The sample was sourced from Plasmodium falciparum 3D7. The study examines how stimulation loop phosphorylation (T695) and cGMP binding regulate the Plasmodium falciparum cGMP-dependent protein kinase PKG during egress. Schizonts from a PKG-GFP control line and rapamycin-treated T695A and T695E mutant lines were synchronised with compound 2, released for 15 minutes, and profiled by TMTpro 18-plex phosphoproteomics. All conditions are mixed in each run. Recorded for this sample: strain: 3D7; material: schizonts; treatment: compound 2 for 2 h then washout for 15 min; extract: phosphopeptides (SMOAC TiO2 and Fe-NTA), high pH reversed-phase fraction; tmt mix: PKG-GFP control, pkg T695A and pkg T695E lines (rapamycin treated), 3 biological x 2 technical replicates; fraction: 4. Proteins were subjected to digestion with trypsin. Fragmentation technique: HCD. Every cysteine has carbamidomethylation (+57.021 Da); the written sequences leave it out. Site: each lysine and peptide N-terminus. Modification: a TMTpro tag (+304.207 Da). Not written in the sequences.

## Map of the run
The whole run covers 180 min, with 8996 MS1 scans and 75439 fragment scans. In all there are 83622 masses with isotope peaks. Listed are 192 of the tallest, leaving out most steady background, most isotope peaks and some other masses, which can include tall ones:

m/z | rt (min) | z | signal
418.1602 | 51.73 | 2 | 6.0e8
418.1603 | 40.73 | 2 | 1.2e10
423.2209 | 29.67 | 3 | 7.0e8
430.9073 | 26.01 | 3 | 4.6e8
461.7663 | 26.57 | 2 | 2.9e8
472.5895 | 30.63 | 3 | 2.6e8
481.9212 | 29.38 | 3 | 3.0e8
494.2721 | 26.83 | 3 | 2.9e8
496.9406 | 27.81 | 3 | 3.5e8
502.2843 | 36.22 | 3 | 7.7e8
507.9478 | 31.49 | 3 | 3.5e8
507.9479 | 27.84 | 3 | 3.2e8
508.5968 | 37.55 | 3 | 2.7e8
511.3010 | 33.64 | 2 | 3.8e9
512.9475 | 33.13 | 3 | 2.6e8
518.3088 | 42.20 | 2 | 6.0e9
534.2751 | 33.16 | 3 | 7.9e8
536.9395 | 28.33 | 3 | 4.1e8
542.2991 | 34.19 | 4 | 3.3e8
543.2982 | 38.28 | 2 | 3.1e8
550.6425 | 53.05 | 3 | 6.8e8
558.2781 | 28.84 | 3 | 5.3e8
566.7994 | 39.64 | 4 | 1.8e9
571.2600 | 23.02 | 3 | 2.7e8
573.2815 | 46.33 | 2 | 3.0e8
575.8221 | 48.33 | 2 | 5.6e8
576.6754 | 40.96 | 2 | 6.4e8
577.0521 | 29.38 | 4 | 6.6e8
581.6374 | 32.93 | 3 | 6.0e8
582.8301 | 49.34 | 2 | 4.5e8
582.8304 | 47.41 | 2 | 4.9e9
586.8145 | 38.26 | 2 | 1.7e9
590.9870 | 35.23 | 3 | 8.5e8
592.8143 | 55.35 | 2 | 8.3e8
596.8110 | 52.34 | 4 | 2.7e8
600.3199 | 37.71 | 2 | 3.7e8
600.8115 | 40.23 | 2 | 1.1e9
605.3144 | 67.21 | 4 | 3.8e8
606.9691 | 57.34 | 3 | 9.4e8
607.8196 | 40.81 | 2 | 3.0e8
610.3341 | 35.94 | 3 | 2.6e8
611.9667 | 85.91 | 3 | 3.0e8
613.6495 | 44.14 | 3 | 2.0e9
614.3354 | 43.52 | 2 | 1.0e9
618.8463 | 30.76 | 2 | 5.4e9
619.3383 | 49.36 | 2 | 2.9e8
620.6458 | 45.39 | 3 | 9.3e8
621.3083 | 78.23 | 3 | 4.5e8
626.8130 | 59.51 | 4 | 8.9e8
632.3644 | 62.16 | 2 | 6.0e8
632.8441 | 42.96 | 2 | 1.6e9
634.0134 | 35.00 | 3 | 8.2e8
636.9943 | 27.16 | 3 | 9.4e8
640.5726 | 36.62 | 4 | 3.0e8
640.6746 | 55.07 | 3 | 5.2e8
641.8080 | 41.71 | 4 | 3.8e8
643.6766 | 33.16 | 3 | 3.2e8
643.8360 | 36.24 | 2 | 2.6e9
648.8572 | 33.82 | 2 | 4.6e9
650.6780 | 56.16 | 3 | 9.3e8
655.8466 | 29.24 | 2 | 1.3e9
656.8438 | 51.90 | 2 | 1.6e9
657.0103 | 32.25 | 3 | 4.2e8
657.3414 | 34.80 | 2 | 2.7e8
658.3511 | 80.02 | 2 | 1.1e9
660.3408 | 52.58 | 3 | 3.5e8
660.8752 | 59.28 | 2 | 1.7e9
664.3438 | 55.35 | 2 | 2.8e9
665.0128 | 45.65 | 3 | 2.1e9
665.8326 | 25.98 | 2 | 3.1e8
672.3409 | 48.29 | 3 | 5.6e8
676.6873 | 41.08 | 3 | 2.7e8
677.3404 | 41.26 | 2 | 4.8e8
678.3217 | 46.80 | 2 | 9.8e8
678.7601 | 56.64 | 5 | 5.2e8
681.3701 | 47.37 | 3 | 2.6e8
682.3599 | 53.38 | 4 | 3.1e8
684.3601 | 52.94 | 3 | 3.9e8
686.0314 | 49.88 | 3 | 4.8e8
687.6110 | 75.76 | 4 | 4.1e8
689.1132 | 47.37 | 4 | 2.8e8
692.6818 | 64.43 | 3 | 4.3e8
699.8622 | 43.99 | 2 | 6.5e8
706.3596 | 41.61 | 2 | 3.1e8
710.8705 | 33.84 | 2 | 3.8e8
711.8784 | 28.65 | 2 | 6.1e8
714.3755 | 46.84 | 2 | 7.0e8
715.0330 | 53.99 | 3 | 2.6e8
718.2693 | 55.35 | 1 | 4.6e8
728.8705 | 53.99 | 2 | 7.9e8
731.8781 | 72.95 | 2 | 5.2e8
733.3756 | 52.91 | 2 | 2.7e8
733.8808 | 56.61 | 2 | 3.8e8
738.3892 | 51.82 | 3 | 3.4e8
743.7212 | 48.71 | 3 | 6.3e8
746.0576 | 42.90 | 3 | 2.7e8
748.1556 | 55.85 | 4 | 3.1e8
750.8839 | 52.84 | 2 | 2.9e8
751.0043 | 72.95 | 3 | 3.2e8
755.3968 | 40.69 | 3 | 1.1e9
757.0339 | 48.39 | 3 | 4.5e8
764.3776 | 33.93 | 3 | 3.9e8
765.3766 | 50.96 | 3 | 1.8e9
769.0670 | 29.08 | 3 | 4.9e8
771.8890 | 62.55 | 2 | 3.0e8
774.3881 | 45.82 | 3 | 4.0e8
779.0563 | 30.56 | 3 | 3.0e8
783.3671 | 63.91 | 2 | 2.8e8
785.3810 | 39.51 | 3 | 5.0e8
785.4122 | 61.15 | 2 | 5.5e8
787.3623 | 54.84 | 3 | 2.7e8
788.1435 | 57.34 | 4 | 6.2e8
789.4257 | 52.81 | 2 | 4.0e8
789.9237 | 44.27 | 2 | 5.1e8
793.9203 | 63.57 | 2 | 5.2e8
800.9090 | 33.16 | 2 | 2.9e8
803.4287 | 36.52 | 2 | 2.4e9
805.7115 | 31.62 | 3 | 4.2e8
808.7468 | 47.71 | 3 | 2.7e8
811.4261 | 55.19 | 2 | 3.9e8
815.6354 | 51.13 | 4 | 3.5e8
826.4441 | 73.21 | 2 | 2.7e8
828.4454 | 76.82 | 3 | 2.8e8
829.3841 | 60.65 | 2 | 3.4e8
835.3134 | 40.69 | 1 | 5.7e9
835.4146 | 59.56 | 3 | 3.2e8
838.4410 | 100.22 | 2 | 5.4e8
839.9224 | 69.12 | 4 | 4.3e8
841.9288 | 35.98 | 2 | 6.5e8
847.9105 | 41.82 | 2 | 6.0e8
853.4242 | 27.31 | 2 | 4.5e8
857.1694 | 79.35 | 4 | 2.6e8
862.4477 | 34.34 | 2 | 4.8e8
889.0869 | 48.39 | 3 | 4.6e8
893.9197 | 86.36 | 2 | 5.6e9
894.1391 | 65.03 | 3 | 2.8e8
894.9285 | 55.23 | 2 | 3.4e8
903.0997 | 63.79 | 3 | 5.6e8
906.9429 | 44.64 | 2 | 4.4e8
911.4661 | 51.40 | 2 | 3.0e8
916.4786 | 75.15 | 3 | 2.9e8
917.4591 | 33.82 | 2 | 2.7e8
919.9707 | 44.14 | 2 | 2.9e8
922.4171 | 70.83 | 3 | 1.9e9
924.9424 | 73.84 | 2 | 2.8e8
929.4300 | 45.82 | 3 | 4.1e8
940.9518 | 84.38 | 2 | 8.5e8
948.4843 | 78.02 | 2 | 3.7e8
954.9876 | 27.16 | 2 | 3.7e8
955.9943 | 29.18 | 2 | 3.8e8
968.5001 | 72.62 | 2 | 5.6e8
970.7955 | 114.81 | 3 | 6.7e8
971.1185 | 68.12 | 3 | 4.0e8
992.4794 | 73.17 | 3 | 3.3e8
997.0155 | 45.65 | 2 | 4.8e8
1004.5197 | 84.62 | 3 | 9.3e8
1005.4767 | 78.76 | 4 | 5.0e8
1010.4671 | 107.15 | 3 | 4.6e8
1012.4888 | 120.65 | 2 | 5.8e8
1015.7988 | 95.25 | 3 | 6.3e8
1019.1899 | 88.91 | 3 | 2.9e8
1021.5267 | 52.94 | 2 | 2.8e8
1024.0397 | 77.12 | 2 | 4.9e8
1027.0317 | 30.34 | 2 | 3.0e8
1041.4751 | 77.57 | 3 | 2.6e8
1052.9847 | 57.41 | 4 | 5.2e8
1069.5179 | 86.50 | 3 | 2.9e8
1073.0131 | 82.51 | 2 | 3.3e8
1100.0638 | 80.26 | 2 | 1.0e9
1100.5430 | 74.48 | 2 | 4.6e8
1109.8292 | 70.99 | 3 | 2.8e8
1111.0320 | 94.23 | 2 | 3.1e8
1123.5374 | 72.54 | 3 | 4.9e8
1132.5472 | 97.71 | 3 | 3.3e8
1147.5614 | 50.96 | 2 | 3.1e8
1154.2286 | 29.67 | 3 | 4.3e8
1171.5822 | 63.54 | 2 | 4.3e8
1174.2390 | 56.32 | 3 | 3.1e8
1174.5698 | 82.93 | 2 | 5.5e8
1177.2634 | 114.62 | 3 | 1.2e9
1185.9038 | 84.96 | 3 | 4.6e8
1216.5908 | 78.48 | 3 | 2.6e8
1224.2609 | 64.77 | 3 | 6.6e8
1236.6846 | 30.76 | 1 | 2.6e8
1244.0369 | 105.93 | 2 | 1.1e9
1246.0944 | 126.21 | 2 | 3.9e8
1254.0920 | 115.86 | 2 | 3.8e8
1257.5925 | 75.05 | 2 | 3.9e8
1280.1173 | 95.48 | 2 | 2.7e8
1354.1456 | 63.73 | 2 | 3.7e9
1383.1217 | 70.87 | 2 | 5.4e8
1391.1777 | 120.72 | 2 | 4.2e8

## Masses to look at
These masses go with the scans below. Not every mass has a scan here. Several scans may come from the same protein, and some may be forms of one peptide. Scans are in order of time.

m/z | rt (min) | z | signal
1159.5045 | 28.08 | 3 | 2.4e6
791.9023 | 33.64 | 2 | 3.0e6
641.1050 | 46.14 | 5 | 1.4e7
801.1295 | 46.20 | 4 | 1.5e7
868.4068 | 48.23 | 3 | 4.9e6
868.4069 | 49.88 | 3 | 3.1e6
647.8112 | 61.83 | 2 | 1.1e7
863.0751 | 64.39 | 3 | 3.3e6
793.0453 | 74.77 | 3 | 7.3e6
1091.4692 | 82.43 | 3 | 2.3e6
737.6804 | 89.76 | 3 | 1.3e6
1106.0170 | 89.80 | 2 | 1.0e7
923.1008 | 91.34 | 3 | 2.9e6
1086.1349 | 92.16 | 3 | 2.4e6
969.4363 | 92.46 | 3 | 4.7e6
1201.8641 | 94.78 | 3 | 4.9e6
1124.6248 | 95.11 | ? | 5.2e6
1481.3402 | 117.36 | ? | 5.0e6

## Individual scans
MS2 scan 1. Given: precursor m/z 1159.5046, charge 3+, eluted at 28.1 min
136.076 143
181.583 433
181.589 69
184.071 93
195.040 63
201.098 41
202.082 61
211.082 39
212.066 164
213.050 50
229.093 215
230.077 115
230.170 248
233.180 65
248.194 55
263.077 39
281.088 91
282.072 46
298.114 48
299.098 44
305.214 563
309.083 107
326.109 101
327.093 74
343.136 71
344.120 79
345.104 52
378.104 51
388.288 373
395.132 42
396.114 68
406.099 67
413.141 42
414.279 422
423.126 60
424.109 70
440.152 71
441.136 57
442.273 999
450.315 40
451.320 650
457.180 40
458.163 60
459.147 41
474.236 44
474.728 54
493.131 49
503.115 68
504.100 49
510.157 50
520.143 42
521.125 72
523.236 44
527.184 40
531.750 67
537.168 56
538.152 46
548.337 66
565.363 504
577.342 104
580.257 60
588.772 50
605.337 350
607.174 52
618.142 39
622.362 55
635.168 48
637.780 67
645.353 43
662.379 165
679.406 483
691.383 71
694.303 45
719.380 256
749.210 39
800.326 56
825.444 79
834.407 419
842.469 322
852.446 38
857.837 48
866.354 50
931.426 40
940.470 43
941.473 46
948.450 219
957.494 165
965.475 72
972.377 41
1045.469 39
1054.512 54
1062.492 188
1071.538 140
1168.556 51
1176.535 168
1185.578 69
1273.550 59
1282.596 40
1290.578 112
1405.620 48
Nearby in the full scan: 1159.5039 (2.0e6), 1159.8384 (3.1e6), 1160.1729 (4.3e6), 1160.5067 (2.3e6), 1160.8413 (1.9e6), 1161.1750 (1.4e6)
Proposed peptide: HYNDNNNNNNDDNNSNNNNDYNNK
Match probability: 0.99
Source protein: Putative E3 ubiquitin-protein ligase protein PFF1365c (PFF1365c, C6KTB7)
Annotation:
136.076 → Imm-Y
184.071 → internal-NS-H2O
201.098 → internal-NN-CO
202.082 → internal-NS
229.093 → internal-NN
230.077 → internal-ND
305.214 → whole tag
343.136 → internal-NNN
344.120 → internal-NDN
345.104 → internal-NDD
414.279 → a1
442.273 → b1
451.320 → y1
457.180 → internal-NNNN
458.163 → internal-NDNN
459.147 → internal-NNDD
474.728 → b5^2+
523.236 → b6-NH3^2+
531.750 → b6^2+
548.337 → y2-NH3
565.363 → y2
577.342 → a2
580.257 → b7-NH3^2+
588.772 → b7^2+
605.337 → b2
662.379 → y3-NH3
679.406 → y3
691.383 → a3
694.303 → b9-NH3^2+
719.380 → b3
825.444 → y4-NH3
834.407 → b4
842.469 → y4
866.354 → b12-NH3^2+
931.426 → b5-NH3
940.470 → y5-NH3
941.473 → y5-NH3 13C
948.450 → b5
957.494 → y5
1045.469 → b6-NH3
1054.512 → y6-NH3
1062.492 → b6
1071.538 → y6
1168.556 → y7-NH3
1176.535 → b7
1185.578 → y7
1273.550 → b8-NH3
1282.596 → y8-NH3
1290.578 → b8

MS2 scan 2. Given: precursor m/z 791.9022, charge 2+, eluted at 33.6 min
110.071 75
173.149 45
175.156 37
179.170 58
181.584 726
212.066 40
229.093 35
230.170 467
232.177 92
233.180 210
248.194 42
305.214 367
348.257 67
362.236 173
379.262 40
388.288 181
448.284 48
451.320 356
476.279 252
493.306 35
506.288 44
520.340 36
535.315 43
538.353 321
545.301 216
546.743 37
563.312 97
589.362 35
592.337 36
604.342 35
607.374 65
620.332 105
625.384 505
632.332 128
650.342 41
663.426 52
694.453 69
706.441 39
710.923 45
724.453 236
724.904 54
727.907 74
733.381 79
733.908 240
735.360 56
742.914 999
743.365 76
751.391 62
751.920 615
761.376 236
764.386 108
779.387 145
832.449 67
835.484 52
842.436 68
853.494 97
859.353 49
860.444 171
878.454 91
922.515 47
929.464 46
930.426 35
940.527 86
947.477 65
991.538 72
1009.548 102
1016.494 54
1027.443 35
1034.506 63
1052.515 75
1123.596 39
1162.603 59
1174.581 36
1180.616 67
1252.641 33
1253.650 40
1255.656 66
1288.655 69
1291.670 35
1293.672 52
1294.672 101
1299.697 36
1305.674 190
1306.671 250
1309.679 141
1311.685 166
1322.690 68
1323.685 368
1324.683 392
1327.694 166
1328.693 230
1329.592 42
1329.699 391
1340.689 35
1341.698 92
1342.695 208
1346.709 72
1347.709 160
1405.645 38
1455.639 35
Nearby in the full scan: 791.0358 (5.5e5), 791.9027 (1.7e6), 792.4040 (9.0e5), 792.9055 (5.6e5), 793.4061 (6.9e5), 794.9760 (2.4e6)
Proposed peptide: GNSS(ph)EVSSK
Match probability: 0.60
Could also be: GNS(ph)SEVSSK (prob. 0.35)
Positional isomers that this scan does not fully resolve.
Source protein: Putative E3 ubiquitin-protein ligase protein PFF1365c (PFF1365c, C6KTB7)
Annotation under the best match:
305.214 → whole tag
362.236 → b1
448.284 → a2
451.320 → y1
476.279 → b2
520.340 → y2-H2O
535.315 → a3
538.353 → y2
545.301 → b3-H2O
563.312 → b3
607.374 → y3-H2O
625.384 → y3
632.332 → b4-H3PO4
706.441 → y4-H2O
724.453 → y4
742.914 → precursor-H3PO4^2+
761.376 → b5-H3PO4
835.484 → y5-H2O
853.494 → y5
859.353 → b5
860.444 → b6-H3PO4
922.515 → y6-H3PO4
947.477 → b7-H3PO4
1009.548 → y7-H3PO4
1027.443 → b7-H2O
1034.506 → b8-H3PO4
1123.596 → y8-H3PO4

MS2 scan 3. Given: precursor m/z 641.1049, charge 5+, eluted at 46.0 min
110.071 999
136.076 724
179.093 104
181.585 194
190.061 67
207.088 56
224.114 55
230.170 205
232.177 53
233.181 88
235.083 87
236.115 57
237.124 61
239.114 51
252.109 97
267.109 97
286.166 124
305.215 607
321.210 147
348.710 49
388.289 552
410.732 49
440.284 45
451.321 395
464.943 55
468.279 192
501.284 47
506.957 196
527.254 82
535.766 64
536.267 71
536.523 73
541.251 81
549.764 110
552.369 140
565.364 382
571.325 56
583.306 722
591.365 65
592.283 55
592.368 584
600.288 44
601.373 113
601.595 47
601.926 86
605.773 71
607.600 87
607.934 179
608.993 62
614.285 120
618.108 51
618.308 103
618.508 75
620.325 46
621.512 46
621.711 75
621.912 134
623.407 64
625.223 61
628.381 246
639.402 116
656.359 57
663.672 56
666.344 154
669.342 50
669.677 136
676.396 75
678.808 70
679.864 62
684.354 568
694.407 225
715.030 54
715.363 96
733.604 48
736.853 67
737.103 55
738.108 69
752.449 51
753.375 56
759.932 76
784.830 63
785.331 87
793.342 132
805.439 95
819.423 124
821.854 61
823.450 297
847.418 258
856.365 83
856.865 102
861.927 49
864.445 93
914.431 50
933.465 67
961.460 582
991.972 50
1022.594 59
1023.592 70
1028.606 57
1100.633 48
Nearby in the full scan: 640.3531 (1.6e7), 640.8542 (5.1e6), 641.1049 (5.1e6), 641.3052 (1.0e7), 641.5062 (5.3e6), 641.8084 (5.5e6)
Proposed peptide: YDTYNHEENDGS(ph)HKEENK
Match probability: 0.99
Source protein: Putative E3 ubiquitin-protein ligase protein PFF1365c (PFF1365c, C6KTB7)
Annotation:
110.071 → Imm-H
136.076 → Imm-Y
224.114 → internal-NH-CO
239.114 → internal-HE-CO
252.109 → internal-NH
267.109 → internal-HE
305.215 → whole tag
440.284 → a1
451.321 → y1
464.943 → y6^3+
468.279 → b1
541.251 → b6-NH3^2+
549.764 → b6^2+
565.364 → y2
583.306 → b2
605.773 → b7-NH3^2+
614.285 → b7^2+
621.512 → precursor-H3PO4^5+
621.711 → precursor-H3PO4^5+ 13C
621.912 → precursor-H3PO4^5+ 13C2
628.381 → y5^2+
656.359 → a3
666.344 → b3-H2O
676.396 → y3-H2O
678.808 → b8^2+
684.354 → b3
694.407 → y3
759.932 → y8-H3PO4^2+
784.830 → b10-NH3^2+
785.331 → b10-NH3^2+ 13C
793.342 → b10^2+
805.439 → y4-H2O
819.423 → a4
821.854 → b11^2+
823.450 → y4
847.418 → b4
856.365 → b12-H3PO4^2+
856.865 → b12-H3PO4^2+ 13C
933.465 → a5
961.460 → b5

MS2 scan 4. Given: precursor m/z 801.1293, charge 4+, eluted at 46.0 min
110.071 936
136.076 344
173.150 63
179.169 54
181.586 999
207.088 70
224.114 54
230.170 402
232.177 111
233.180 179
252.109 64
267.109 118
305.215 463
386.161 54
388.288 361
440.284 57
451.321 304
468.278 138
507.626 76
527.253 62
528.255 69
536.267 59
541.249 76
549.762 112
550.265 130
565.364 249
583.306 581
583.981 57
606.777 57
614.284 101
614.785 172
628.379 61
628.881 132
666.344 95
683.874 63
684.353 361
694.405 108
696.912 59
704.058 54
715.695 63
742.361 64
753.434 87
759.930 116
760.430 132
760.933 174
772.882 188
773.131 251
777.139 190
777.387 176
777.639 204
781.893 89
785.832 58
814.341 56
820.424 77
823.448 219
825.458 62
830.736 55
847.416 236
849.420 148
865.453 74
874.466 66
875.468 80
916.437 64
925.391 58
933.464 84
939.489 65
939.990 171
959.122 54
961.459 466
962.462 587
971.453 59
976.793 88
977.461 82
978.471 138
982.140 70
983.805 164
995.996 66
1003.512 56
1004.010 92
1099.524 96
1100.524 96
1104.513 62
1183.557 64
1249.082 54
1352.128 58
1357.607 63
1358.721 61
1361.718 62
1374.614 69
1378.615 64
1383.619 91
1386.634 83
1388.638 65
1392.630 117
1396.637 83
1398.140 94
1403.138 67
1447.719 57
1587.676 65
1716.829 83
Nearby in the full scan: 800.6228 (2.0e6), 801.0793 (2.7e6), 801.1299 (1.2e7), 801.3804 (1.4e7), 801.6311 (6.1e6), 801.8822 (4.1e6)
The same neutral mass as scan 3, at another charge and at about the same time. Recurring here: scan 3's b5, b6^2+, b7^2+, y1, y2, y3, y4 and y5^2+.
Proposed peptide: YDTYNHEENDGS(ph)HKEENK
Match probability: 0.99
Source protein: Putative E3 ubiquitin-protein ligase protein PFF1365c (PFF1365c, C6KTB7)
Annotation:
110.071 → Imm-H
136.076 → Imm-Y
305.215 → whole tag
440.284 → a1
451.321 → y1
468.278 → b1
541.249 → b6-NH3^2+
549.762 → b6^2+
550.265 → b6^2+ 13C
565.364 → y2
583.306 → b2
614.284 → b7^2+
628.379 → y5^2+
666.344 → b3-H2O
684.353 → b3
694.405 → y3
696.912 → y6^2+
759.930 → y8-H3PO4^2+
760.430 → y8-H3PO4^2+ 13C
760.933 → y8-H3PO4^2+ 13C2
823.448 → y4
847.416 → b4
874.466 → y10-H3PO4^2+
933.464 → a5
961.459 → b5
1003.512 → y12-H3PO4^2+
1004.010 → y12-H3PO4^2+ 13C

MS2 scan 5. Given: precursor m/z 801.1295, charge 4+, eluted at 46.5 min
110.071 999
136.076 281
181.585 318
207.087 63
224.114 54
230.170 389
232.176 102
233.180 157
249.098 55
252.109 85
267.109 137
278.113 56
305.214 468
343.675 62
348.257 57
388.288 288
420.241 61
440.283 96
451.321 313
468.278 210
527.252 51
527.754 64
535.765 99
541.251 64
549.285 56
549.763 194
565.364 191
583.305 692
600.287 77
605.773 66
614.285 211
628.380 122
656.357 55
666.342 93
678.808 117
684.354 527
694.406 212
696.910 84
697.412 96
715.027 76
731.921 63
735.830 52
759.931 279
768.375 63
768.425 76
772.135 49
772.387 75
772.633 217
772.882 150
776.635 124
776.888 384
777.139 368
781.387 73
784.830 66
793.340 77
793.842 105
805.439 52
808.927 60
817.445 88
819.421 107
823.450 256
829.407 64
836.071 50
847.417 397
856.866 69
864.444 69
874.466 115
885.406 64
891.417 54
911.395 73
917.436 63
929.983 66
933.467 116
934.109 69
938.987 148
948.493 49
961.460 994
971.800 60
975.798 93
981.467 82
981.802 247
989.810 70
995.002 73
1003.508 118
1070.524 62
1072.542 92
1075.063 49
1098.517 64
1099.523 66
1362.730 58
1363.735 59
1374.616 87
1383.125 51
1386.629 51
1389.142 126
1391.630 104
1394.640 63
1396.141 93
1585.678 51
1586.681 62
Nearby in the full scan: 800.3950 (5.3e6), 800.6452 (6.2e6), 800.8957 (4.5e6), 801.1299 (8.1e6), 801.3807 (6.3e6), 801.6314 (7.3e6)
Same neutral mass as scan 3, in a different charge state and at about the same time. Recurring here: scan 3's b7^2+, b8^2+, b10^2+, y1, y2, y3, y4 and y5^2+.
Proposed peptide: YDTYNHEENDGS(ph)HKEENK
Match probability: 0.99
Source protein: Putative E3 ubiquitin-protein ligase protein PFF1365c (PFF1365c, C6KTB7)
Annotation:
110.071 → Imm-H
136.076 → Imm-Y
224.114 → internal-NH-CO
249.098 → internal-HE-H2O
252.109 → internal-NH
267.109 → internal-HE
278.113 → internal-YN
305.214 → whole tag
440.283 → a1
451.321 → y1
468.278 → b1
541.251 → b6-NH3^2+
549.763 → b6^2+
565.364 → y2
583.305 → b2
605.773 → b7-NH3^2+
614.285 → b7^2+
628.380 → y5^2+
656.357 → a3
666.342 → b3-H2O
678.808 → b8^2+
684.354 → b3
694.406 → y3
696.910 → y6^2+
697.412 → y6^2+ 13C
735.830 → b9^2+
759.931 → y8-H3PO4^2+
776.635 → precursor-H3PO4^4+
776.888 → precursor-H3PO4^4+ 13C
777.139 → precursor-H3PO4^4+ 13C2
784.830 → b10-NH3^2+
793.340 → b10^2+
793.842 → b10^2+ 13C
805.439 → y4-H2O
808.927 → y8^2+
817.445 → y9-H3PO4^2+
819.421 → a4
823.450 → y4
829.407 → b4-H2O
847.417 → b4
874.466 → y10-H3PO4^2+
933.467 → a5
938.987 → y11-H3PO4^2+
961.460 → b5
1003.508 → y12-H3PO4^2+
1070.524 → a6
1098.517 → b6
1099.523 → b6 13C
1585.678 → b10
1586.681 → b10 13C

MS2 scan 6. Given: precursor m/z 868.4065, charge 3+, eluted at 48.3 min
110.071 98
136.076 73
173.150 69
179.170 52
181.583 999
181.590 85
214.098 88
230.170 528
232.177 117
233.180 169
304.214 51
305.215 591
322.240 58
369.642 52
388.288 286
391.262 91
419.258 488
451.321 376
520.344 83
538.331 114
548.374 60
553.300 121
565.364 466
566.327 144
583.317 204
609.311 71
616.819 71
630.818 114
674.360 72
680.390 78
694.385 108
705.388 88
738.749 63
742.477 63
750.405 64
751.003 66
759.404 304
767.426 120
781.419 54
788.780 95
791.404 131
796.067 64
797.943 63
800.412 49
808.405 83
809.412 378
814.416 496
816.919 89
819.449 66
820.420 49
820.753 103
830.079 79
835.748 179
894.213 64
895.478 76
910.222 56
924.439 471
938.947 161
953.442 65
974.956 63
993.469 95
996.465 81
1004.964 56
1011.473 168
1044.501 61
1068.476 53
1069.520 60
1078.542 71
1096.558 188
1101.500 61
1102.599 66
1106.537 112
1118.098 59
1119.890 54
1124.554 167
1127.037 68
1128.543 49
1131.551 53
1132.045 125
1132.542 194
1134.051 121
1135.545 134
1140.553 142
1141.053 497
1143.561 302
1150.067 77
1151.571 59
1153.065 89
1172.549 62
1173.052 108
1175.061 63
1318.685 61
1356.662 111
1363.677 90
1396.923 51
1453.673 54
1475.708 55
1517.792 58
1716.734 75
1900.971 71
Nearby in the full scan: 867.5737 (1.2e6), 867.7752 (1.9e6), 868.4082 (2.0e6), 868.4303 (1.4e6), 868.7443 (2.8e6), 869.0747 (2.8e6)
Proposed peptide: NFQDDSIM(ox)S(ph)NRQSDNK
Match probability: 0.99
Source protein: Putative E3 ubiquitin-protein ligase protein PFF1365c (PFF1365c, C6KTB7)
Annotation:
305.215 → whole tag
391.262 → a1
419.258 → b1
451.321 → y1
538.331 → a2
565.364 → y2
566.327 → b2
583.317 → y7^2+
680.390 → y3
694.385 → b3
767.426 → y4
781.419 → a4
791.404 → b4-H2O
809.412 → b4
835.748 → precursor-H3PO4^3+
895.478 → y5
924.439 → b5
993.469 → b6-H2O
1011.473 → b6
1096.558 → a7
1106.537 → b7-H2O
1124.554 → b7

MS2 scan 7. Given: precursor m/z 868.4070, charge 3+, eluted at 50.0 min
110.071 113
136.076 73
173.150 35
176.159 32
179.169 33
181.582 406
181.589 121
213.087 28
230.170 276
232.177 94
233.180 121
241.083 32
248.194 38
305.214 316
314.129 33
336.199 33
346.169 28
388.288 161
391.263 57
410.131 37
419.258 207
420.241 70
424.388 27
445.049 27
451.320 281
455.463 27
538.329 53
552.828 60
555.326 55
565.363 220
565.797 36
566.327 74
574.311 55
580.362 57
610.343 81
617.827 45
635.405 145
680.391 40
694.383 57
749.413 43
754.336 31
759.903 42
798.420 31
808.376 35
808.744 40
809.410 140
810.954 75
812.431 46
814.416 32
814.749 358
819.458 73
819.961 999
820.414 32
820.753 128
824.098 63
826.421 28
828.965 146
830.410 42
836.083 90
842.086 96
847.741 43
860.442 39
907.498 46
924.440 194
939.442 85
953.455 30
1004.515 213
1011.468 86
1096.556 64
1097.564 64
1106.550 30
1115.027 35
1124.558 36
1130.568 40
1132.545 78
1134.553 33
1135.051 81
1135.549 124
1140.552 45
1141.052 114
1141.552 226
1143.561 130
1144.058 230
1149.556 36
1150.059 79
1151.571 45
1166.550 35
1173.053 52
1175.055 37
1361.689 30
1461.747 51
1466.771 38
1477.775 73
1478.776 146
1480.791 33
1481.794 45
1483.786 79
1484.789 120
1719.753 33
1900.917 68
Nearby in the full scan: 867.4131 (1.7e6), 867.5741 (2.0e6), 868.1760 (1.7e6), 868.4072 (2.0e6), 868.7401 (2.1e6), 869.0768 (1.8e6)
Same precursor as scan 6, but 2 min later. A modification may sit on another residue here, which would move the fragments between the two sites. Recurring here: that scan's b3, b4, b5, b6, b7, y1, y2 and y3.
Proposed peptide: NFQDDSIM(ox)SNRQS(ph)DNK
Match probability: 0.95
Could also be: NFQDDSIM(ox)S(ph)NRQSDNK (prob. 0.05)
Positional isomers that this scan does not fully resolve.
Source protein: Putative E3 ubiquitin-protein ligase protein PFF1365c (PFF1365c, C6KTB7)
Annotation under the best match:
305.214 → whole tag
391.263 → a1
419.258 → b1
451.320 → y1
538.329 → a2
565.363 → y2
566.327 → b2
574.311 → y7-H3PO4^2+
617.827 → y8-H3PO4^2+
680.391 → y3
694.383 → b3
749.413 → y4-H3PO4
809.410 → b4
924.440 → b5
1011.468 → b6
1096.556 → a7
1097.564 → a7 13C
1106.550 → b7-H2O
1124.558 → b7

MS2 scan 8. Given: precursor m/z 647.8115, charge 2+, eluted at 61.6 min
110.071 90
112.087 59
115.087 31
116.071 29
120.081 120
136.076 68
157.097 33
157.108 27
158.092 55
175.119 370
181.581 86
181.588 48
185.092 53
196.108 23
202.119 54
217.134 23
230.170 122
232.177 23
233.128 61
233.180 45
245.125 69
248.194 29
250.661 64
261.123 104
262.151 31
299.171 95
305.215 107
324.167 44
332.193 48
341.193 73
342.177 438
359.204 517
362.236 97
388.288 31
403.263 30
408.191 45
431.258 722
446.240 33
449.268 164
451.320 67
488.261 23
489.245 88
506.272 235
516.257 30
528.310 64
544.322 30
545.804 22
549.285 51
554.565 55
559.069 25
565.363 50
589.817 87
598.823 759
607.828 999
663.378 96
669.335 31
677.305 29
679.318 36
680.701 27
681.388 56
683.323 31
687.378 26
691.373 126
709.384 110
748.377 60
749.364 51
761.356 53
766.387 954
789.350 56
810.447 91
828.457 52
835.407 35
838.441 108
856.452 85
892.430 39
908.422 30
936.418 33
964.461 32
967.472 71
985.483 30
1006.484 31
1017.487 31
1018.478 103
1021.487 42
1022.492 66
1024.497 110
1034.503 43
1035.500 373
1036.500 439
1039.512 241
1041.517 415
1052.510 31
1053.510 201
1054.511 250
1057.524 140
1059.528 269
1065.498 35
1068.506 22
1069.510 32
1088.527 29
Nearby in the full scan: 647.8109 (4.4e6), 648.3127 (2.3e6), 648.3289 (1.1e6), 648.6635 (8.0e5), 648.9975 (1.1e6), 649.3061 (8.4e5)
Proposed peptide: GS(ph)PYFPSR
Match probability: 0.99
Source protein: Putative E3 ubiquitin-protein ligase protein PFF1365c (PFF1365c, C6KTB7)
Annotation:
112.087 → Imm-R-NH3
120.081 → Imm-F
136.076 → Imm-Y
157.097 → internal-PS-CO
157.108 → y1-H2O
158.092 → y1-NH3
175.119 → y1
185.092 → internal-PS
233.128 → internal-PY-CO
245.125 → y2-NH3
261.123 → internal-PY
262.151 → y2
305.215 → whole tag
341.193 → y3-H2O
342.177 → y3-NH3
359.204 → y3
362.236 → b1
408.191 → internal-PYF
431.258 → b2-H3PO4
488.261 → y4-H2O
489.245 → y4-NH3
506.272 → y4
528.310 → b3-H3PO4
598.823 → precursor-H3PO4^2+
669.335 → y5
691.373 → b4-H3PO4
748.377 → y6-H2O
749.364 → y6-NH3
761.356 → a4
766.387 → y6
789.350 → b4
835.407 → y7-H3PO4
838.441 → b5-H3PO4
908.422 → a5
936.418 → b5

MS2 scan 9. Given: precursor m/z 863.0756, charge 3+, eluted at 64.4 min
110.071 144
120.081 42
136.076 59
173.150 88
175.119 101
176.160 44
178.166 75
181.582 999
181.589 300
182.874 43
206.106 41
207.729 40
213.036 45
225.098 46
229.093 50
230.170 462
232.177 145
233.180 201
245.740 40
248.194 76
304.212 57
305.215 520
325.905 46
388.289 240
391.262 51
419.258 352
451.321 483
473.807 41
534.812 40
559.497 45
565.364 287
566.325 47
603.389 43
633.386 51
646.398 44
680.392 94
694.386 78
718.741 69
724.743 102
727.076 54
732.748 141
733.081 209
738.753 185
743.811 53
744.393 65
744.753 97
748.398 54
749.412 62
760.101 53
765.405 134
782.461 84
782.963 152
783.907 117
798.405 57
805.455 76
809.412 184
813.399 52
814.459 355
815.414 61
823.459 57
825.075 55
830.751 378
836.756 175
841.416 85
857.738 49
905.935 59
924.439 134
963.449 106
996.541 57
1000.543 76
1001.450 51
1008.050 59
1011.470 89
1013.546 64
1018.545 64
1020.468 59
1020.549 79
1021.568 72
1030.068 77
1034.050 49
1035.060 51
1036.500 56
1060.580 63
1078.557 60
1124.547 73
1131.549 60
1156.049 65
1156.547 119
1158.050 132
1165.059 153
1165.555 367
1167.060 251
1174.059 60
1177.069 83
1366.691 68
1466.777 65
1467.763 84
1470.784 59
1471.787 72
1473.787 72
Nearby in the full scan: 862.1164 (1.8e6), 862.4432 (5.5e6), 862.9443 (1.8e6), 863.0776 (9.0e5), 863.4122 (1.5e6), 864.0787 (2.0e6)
Relative to scan 6, this peptide measures about 15.99 Da lighter. Shared peaks include scan 6's b3, b4, b5, b6, b7, y1, y2 and y3.
Proposed peptide: NFQDDSIMSNRQS(ph)DNK
Match probability: 0.85
Could also be: NFQDDSIMS(ph)NRQSDNK (prob. 0.10)
Positional isomers that this scan does not fully resolve.
Source protein: Putative E3 ubiquitin-protein ligase protein PFF1365c (PFF1365c, C6KTB7)
Annotation under the best match:
120.081 → Imm-F
305.215 → whole tag
391.262 → a1
419.258 → b1
451.321 → y1
565.364 → y2
566.325 → b2
680.392 → y3
694.386 → b3
749.412 → y4-H3PO4
809.412 → b4
924.439 → b5
1011.470 → b6
1124.547 → b7
1131.549 → y6

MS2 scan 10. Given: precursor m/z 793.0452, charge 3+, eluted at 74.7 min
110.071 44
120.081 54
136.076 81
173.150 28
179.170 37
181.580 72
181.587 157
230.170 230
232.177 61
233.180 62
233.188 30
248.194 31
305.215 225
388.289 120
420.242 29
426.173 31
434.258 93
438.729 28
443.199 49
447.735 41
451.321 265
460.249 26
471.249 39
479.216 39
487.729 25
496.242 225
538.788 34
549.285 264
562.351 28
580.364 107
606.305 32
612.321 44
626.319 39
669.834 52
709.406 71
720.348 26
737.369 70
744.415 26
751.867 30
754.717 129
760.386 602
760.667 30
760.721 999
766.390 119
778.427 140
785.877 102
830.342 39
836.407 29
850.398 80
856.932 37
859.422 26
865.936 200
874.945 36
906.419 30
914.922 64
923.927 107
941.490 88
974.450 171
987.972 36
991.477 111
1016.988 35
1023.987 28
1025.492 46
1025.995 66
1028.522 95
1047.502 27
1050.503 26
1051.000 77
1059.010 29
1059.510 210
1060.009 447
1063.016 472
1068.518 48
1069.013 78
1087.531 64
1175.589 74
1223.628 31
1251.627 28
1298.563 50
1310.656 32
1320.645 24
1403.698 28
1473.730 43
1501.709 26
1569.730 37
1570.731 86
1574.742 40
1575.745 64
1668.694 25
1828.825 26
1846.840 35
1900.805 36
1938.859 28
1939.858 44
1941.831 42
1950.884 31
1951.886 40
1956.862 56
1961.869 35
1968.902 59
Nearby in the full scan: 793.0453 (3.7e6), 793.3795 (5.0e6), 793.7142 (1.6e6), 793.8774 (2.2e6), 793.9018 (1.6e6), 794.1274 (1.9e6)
Proposed peptide: EDGNRDIFSYS(ph)EEK
Match probability: 0.99
Source protein: Putative E3 ubiquitin-protein ligase protein PFF1365c (PFF1365c, C6KTB7)
Annotation:
120.081 → Imm-F
136.076 → Imm-Y
305.215 → whole tag
434.258 → b1
438.729 → b5^2+
443.199 → internal-DGNR
451.321 → y1
471.249 → y5-H3PO4^2+
487.729 → b6-NH3^2+
496.242 → b6^2+
549.285 → b2
562.351 → y2-H2O
580.364 → y2
606.305 → b3
626.319 → b8^2+
669.834 → b9^2+
709.406 → y3
720.348 → b4
760.386 → precursor-H3PO4^3+
760.721 → precursor-H3PO4^3+ 13C
778.427 → y4-H3PO4
785.877 → b11-H3PO4^2+
850.398 → b12-H3PO4^2+
859.422 → b5-NH3
865.936 → y12-H3PO4^2+
906.419 → y12-NH3^2+
914.922 → y12^2+
941.490 → y5-H3PO4
974.450 → b6-NH3
991.477 → b6
1028.522 → y6-H3PO4
1087.531 → b7-NH3
1175.589 → y7-H3PO4
1223.628 → a8
1251.627 → b8
1320.645 → b9-H2O
1403.698 → y9-H3PO4

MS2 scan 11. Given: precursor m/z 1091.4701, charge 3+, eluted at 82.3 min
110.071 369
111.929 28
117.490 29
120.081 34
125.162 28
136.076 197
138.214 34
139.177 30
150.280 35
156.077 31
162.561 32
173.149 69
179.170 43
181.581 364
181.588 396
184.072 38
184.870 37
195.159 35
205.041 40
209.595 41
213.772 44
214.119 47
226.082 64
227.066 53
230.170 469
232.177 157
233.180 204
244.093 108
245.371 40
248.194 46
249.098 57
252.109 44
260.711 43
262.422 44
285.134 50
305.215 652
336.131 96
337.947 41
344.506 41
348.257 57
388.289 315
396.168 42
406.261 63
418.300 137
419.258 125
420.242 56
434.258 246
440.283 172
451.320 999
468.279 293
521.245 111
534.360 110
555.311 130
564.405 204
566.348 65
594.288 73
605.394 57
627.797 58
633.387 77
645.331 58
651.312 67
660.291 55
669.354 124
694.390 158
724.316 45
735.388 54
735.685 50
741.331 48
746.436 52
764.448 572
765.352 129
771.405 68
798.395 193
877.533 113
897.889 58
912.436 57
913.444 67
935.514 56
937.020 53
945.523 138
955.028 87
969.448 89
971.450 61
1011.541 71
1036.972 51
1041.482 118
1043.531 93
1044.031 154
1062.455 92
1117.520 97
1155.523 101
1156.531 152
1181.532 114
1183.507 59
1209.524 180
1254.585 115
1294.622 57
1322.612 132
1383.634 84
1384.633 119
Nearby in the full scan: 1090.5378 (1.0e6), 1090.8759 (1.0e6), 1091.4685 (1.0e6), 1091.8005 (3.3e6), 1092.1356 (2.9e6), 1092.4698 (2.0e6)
Proposed peptide: YSNENENVEYLS(ph)EHFCDCM(ox)K
Match probability: 0.70
Could also be: YSNENENVEY(ph)LSEHFCDCM(ox)K (prob. 0.30)
Positional isomers that this scan does not fully resolve.
Source protein: Putative E3 ubiquitin-protein ligase protein PFF1365c (PFF1365c, C6KTB7)
Annotation under the best match:
110.071 → Imm-H
120.081 → Imm-F
136.076 → Imm-Y
305.215 → whole tag
440.283 → a1
451.320 → y1
468.279 → b1
534.360 → y2-CH4SO
555.311 → b2
669.354 → b3
694.390 → y3-CH4SO
798.395 → b4
912.436 → b5
969.448 → y5-CH4SO
1041.482 → b6
1155.523 → b7
1254.585 → b8
1383.634 → b9
1384.633 → b9 13C

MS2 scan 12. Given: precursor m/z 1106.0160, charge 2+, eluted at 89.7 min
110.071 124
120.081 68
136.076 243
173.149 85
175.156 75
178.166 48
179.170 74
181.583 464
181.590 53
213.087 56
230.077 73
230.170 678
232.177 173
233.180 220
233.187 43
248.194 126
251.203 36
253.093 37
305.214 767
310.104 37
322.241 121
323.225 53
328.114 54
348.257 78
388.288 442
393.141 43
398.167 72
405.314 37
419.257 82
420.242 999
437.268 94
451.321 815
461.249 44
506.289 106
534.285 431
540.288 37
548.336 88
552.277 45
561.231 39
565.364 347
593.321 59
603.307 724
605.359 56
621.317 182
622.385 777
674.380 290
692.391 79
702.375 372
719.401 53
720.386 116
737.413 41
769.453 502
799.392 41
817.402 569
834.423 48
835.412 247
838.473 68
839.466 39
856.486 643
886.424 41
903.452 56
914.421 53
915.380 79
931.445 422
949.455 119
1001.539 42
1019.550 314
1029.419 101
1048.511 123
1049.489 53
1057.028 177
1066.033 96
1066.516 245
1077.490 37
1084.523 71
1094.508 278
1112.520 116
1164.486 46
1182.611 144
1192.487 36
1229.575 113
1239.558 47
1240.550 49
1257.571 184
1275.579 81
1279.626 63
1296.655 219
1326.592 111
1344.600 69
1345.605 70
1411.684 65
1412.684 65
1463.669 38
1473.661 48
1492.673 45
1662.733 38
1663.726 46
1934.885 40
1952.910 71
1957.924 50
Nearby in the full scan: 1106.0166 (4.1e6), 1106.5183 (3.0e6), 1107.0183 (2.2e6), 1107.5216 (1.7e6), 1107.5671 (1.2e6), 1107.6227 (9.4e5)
Proposed peptide: DNS(ph)VDNYYSFGNK
Match probability: 0.99
Source protein: Putative E3 ubiquitin-protein ligase protein PFF1365c (PFF1365c, C6KTB7)
Annotation:
120.081 → Imm-F
136.076 → Imm-Y
230.077 → internal-DN
305.214 → whole tag
393.141 → internal-DNY
420.242 → b1
451.321 → y1
506.289 → a2
534.285 → b2
548.336 → y2-NH3
561.231 → internal-YYSF
565.364 → y2
603.307 → b3-H3PO4
605.359 → y3-NH3
622.385 → y3
702.375 → b4-H3PO4
769.453 → y4
817.402 → b5-H3PO4
838.473 → y5-H2O
839.466 → y5-NH3
856.486 → y5
915.380 → b5
931.445 → b6-H3PO4
1001.539 → y6-H2O
1019.550 → y6
1029.419 → b6
1057.028 → precursor-H3PO4^2+
1094.508 → b7-H3PO4
1164.486 → a7
1182.611 → y7
1192.487 → b7
1257.571 → b8-H3PO4
1279.626 → y8-NH3
1296.655 → y8
1344.600 → b9-H3PO4
1345.605 → b9-H3PO4 13C
1411.684 → y9
1412.684 → y9 13C
1662.733 → b12-H3PO4
1663.726 → b12-H3PO4 13C

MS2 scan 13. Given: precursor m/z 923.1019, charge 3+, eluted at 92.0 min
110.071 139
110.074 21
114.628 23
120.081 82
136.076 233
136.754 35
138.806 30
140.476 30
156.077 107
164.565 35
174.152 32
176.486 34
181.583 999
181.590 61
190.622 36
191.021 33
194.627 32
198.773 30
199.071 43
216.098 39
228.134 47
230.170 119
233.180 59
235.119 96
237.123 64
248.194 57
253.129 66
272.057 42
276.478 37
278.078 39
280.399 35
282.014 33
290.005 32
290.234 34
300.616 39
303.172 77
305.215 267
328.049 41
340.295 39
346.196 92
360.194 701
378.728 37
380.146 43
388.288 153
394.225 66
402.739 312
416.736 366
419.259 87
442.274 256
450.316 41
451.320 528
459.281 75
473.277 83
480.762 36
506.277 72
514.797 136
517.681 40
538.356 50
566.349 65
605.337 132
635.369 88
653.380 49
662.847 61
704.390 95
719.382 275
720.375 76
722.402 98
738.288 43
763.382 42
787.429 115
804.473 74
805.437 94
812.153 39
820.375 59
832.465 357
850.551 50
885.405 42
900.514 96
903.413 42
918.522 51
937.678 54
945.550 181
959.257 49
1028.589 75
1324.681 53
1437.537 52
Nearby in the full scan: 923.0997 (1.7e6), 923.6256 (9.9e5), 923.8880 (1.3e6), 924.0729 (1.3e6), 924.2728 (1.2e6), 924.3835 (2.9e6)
Proposed peptide: HYNIITYDNSQIT(ph)S(ph)SDK
Match probability: 0.85
Could also be: HYNIITYDNSQIT(ph)SS(ph)DK (prob. 0.10)
Positional isomers that this scan does not fully resolve.
Source protein: Putative E3 ubiquitin-protein ligase protein PFF1365c (PFF1365c, C6KTB7)
Annotation under the best match:
110.071 → Imm-H
136.076 → Imm-Y
216.098 → internal-SQ
228.134 → internal-NI
303.172 → b2^2+
305.215 → whole tag
360.194 → b3^2+
380.146 → internal-TYD
416.736 → b4^2+
442.274 → b1
451.320 → y1
473.277 → b5^2+
514.797 → b6-H2O^2+
566.349 → y2
605.337 → b2
635.369 → y3-H2O
653.380 → y3
662.847 → b8^2+
719.382 → b3
722.402 → y4-H3PO4
763.382 → b10^2+
804.473 → a4
820.375 → y4
832.465 → b4
903.413 → y5-H3PO4
945.550 → b5
1028.589 → b6-H2O
1324.681 → b8

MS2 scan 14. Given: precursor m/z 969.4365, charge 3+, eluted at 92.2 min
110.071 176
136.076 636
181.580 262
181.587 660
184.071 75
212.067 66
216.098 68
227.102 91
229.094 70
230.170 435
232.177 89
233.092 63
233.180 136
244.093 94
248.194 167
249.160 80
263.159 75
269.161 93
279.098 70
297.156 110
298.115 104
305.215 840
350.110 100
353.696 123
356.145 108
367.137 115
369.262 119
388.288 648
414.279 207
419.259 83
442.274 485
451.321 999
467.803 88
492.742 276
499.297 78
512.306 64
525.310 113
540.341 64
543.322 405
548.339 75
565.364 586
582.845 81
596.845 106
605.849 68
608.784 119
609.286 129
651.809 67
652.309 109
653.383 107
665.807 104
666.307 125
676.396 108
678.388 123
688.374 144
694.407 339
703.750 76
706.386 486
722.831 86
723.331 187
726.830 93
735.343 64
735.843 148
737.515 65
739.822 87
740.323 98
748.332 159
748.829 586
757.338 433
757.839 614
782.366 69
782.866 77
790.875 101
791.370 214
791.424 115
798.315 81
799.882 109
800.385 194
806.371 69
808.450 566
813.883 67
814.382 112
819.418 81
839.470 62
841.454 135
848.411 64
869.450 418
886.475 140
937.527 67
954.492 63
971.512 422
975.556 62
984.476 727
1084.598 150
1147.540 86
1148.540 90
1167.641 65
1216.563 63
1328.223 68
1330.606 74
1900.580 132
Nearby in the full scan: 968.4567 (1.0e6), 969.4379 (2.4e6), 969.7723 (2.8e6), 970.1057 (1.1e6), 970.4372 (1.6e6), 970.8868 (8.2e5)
Proposed peptide: HTYYDYS(ph)NNS(ph)LLYNENK
Match probability: 0.99
Source protein: Putative E3 ubiquitin-protein ligase protein PFF1365c (PFF1365c, C6KTB7)
Annotation:
110.071 → Imm-H
136.076 → Imm-Y
216.098 → internal-NE-CO
229.094 → internal-NN
244.093 → internal-NE
263.159 → b2-H2O^2+
279.098 → internal-YD
305.215 → whole tag
353.696 → b3^2+
414.279 → a1
442.274 → b1
451.321 → y1
492.742 → b5^2+
525.310 → b2-H2O
543.322 → b2
548.339 → y2-NH3
565.364 → y2
608.784 → b7-H3PO4^2+
609.286 → b7-H3PO4^2+ 13C
665.807 → b8-H3PO4^2+
666.307 → b8-H3PO4^2+ 13C
676.396 → y3-H2O
678.388 → a3
688.374 → b3-H2O
694.407 → y3
706.386 → b3
722.831 → b9-H3PO4^2+
791.424 → y4-NH3
808.450 → y4
841.454 → a4
869.450 → b4
954.492 → y5-NH3
971.512 → y5
984.476 → b5
1084.598 → y6
1147.540 → b6
1148.540 → b6 13C
1216.563 → b7-H3PO4
1330.606 → b8-H3PO4

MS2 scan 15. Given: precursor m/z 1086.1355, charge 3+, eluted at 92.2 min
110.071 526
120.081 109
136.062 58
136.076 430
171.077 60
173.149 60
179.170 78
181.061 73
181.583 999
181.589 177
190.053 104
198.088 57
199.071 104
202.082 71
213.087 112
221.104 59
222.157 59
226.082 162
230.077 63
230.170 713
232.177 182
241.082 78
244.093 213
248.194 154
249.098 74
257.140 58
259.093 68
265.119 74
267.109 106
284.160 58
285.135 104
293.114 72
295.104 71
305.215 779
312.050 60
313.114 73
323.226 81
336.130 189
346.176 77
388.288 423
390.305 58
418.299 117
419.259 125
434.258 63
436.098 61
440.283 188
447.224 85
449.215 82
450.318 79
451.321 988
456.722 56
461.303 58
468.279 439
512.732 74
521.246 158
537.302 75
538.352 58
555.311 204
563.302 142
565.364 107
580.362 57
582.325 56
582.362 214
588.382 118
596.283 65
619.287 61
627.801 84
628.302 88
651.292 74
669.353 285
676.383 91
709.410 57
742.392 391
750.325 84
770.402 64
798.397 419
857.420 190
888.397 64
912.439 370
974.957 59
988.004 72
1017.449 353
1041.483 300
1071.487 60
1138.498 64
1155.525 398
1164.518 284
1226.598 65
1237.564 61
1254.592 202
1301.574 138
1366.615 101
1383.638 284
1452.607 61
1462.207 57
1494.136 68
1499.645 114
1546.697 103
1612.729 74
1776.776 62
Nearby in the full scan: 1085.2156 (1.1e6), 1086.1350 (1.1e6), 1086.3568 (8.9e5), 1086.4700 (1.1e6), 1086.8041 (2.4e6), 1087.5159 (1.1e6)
Proposed peptide: YSNENENVEYLS(ph)EHFCDCMK
Match probability: 0.99
Source protein: Putative E3 ubiquitin-protein ligase protein PFF1365c (PFF1365c, C6KTB7)
Annotation:
110.071 → Imm-H
120.081 → Imm-F
136.076 → Imm-Y
202.082 → internal-SN
226.082 → internal-NE-H2O
244.093 → internal-NE
249.098 → internal-EH-H2O
257.140 → internal-HF-CO
265.119 → internal-EY-CO
267.109 → internal-EH
285.135 → internal-HF
293.114 → internal-EY
305.215 → whole tag
436.098 → internal-CDC
440.283 → a1
451.321 → y1
468.279 → b1
537.302 → b2-H2O
555.311 → b2
582.362 → y2
651.292 → y7^2+
669.353 → b3
742.392 → y3
750.325 → y9-H3PO4^2+
770.402 → a4
798.397 → b4
857.420 → y4
888.397 → y11-H3PO4^2+
912.439 → b5
1017.449 → y5
1041.483 → b6
1071.487 → b15-H3PO4^2+
1138.498 → b7-NH3
1155.525 → b7
1164.518 → y6
1226.598 → a8
1237.564 → b8-NH3
1254.592 → b8
1301.574 → y7
1366.615 → b9-NH3
1383.638 → b9
1499.645 → y9-H3PO4
1546.697 → b10
1612.729 → y10-H3PO4

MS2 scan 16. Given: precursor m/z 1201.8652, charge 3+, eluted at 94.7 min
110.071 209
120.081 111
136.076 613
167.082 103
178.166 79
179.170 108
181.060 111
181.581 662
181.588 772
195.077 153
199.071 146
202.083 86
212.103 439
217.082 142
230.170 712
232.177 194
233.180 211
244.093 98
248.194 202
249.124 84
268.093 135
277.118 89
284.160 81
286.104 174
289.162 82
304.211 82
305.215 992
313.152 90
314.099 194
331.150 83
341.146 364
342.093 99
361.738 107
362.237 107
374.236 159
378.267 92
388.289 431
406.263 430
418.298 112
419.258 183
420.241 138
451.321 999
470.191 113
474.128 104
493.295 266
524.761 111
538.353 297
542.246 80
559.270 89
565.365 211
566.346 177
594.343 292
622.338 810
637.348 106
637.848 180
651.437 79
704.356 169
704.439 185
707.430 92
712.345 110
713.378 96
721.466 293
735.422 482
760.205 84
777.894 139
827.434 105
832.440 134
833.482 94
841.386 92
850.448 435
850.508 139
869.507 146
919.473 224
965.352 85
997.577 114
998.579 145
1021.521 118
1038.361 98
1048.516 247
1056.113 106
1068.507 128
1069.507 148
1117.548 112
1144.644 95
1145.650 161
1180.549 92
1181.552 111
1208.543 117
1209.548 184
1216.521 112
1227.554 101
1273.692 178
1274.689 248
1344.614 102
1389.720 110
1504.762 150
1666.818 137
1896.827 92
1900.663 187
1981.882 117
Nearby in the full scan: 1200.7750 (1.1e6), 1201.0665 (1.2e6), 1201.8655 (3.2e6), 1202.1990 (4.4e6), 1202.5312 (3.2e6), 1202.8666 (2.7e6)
Proposed peptide: TSELDS(ph)ECYPNEEYNDEFFENRK
Match probability: 0.99
Source protein: Putative E3 ubiquitin-protein ligase protein PFF1365c (PFF1365c, C6KTB7)
Annotation:
120.081 → Imm-F
136.076 → Imm-Y
304.211 → y2^2+
305.215 → whole tag
341.146 → internal-PNE
378.267 → a1
406.263 → b1
451.321 → y1
470.191 → internal-PNEE
493.295 → b2
594.343 → a3
622.338 → b3
637.348 → y7^2+
704.439 → y3-NH3
707.430 → a4
721.466 → y3
735.422 → b4
832.440 → b5-H2O
833.482 → y4-NH3
850.448 → b5
850.508 → y4
919.473 → b6-H3PO4
997.577 → y5
1048.516 → b7-H3PO4
1144.644 → y6
1208.543 → b8-H3PO4
1273.692 → y7
1274.689 → y7 13C

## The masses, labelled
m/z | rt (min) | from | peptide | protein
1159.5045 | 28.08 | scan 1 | HYNDNNNNNNDDNNSNNNNDYNNK | PFF1365c
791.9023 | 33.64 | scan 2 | GNSS(ph)EVSSK (site uncertain) | PFF1365c
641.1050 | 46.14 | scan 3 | YDTYNHEENDGS(ph)HKEENK | PFF1365c
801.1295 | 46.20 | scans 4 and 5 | YDTYNHEENDGS(ph)HKEENK | PFF1365c
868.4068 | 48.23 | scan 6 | NFQDDSIM(ox)S(ph)NRQSDNK | PFF1365c
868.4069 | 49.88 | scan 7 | NFQDDSIM(ox)SNRQS(ph)DNK (site uncertain) | PFF1365c
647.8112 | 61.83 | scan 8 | GS(ph)PYFPSR | PFF1365c
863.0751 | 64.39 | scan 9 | NFQDDSIMSNRQS(ph)DNK (site uncertain) | PFF1365c
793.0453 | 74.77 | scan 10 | EDGNRDIFSYS(ph)EEK | PFF1365c
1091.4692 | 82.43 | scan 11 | YSNENENVEYLS(ph)EHFCDCM(ox)K (site uncertain) | PFF1365c
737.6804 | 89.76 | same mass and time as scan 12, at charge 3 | DNS(ph)VDNYYSFGNK | PFF1365c
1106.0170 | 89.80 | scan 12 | DNS(ph)VDNYYSFGNK | PFF1365c
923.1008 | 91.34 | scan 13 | HYNIITYDNSQIT(ph)S(ph)SDK (site uncertain) | PFF1365c
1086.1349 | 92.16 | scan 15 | YSNENENVEYLS(ph)EHFCDCMK | PFF1365c
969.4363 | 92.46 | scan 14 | HTYYDYS(ph)NNS(ph)LLYNENK | PFF1365c
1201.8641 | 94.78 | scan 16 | TSELDS(ph)ECYPNEEYNDEFFENRK | PFF1365c
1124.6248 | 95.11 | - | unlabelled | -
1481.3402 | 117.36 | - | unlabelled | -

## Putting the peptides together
- Scans 1, 2, 3, 4, 5, 6, 7, 8, 9, 10, 11, 12, 13, 14, 15 and 16: 11 peptides of Putative E3 ubiquitin-protein ligase protein PFF1365c (PFF1365c, C6KTB7). These scans cover residues 3290-3298, 3611-3628, 3630-3649, 3972-3995, 4624-4684, 4698-4713 and 4862-4892 of its 10287 residues.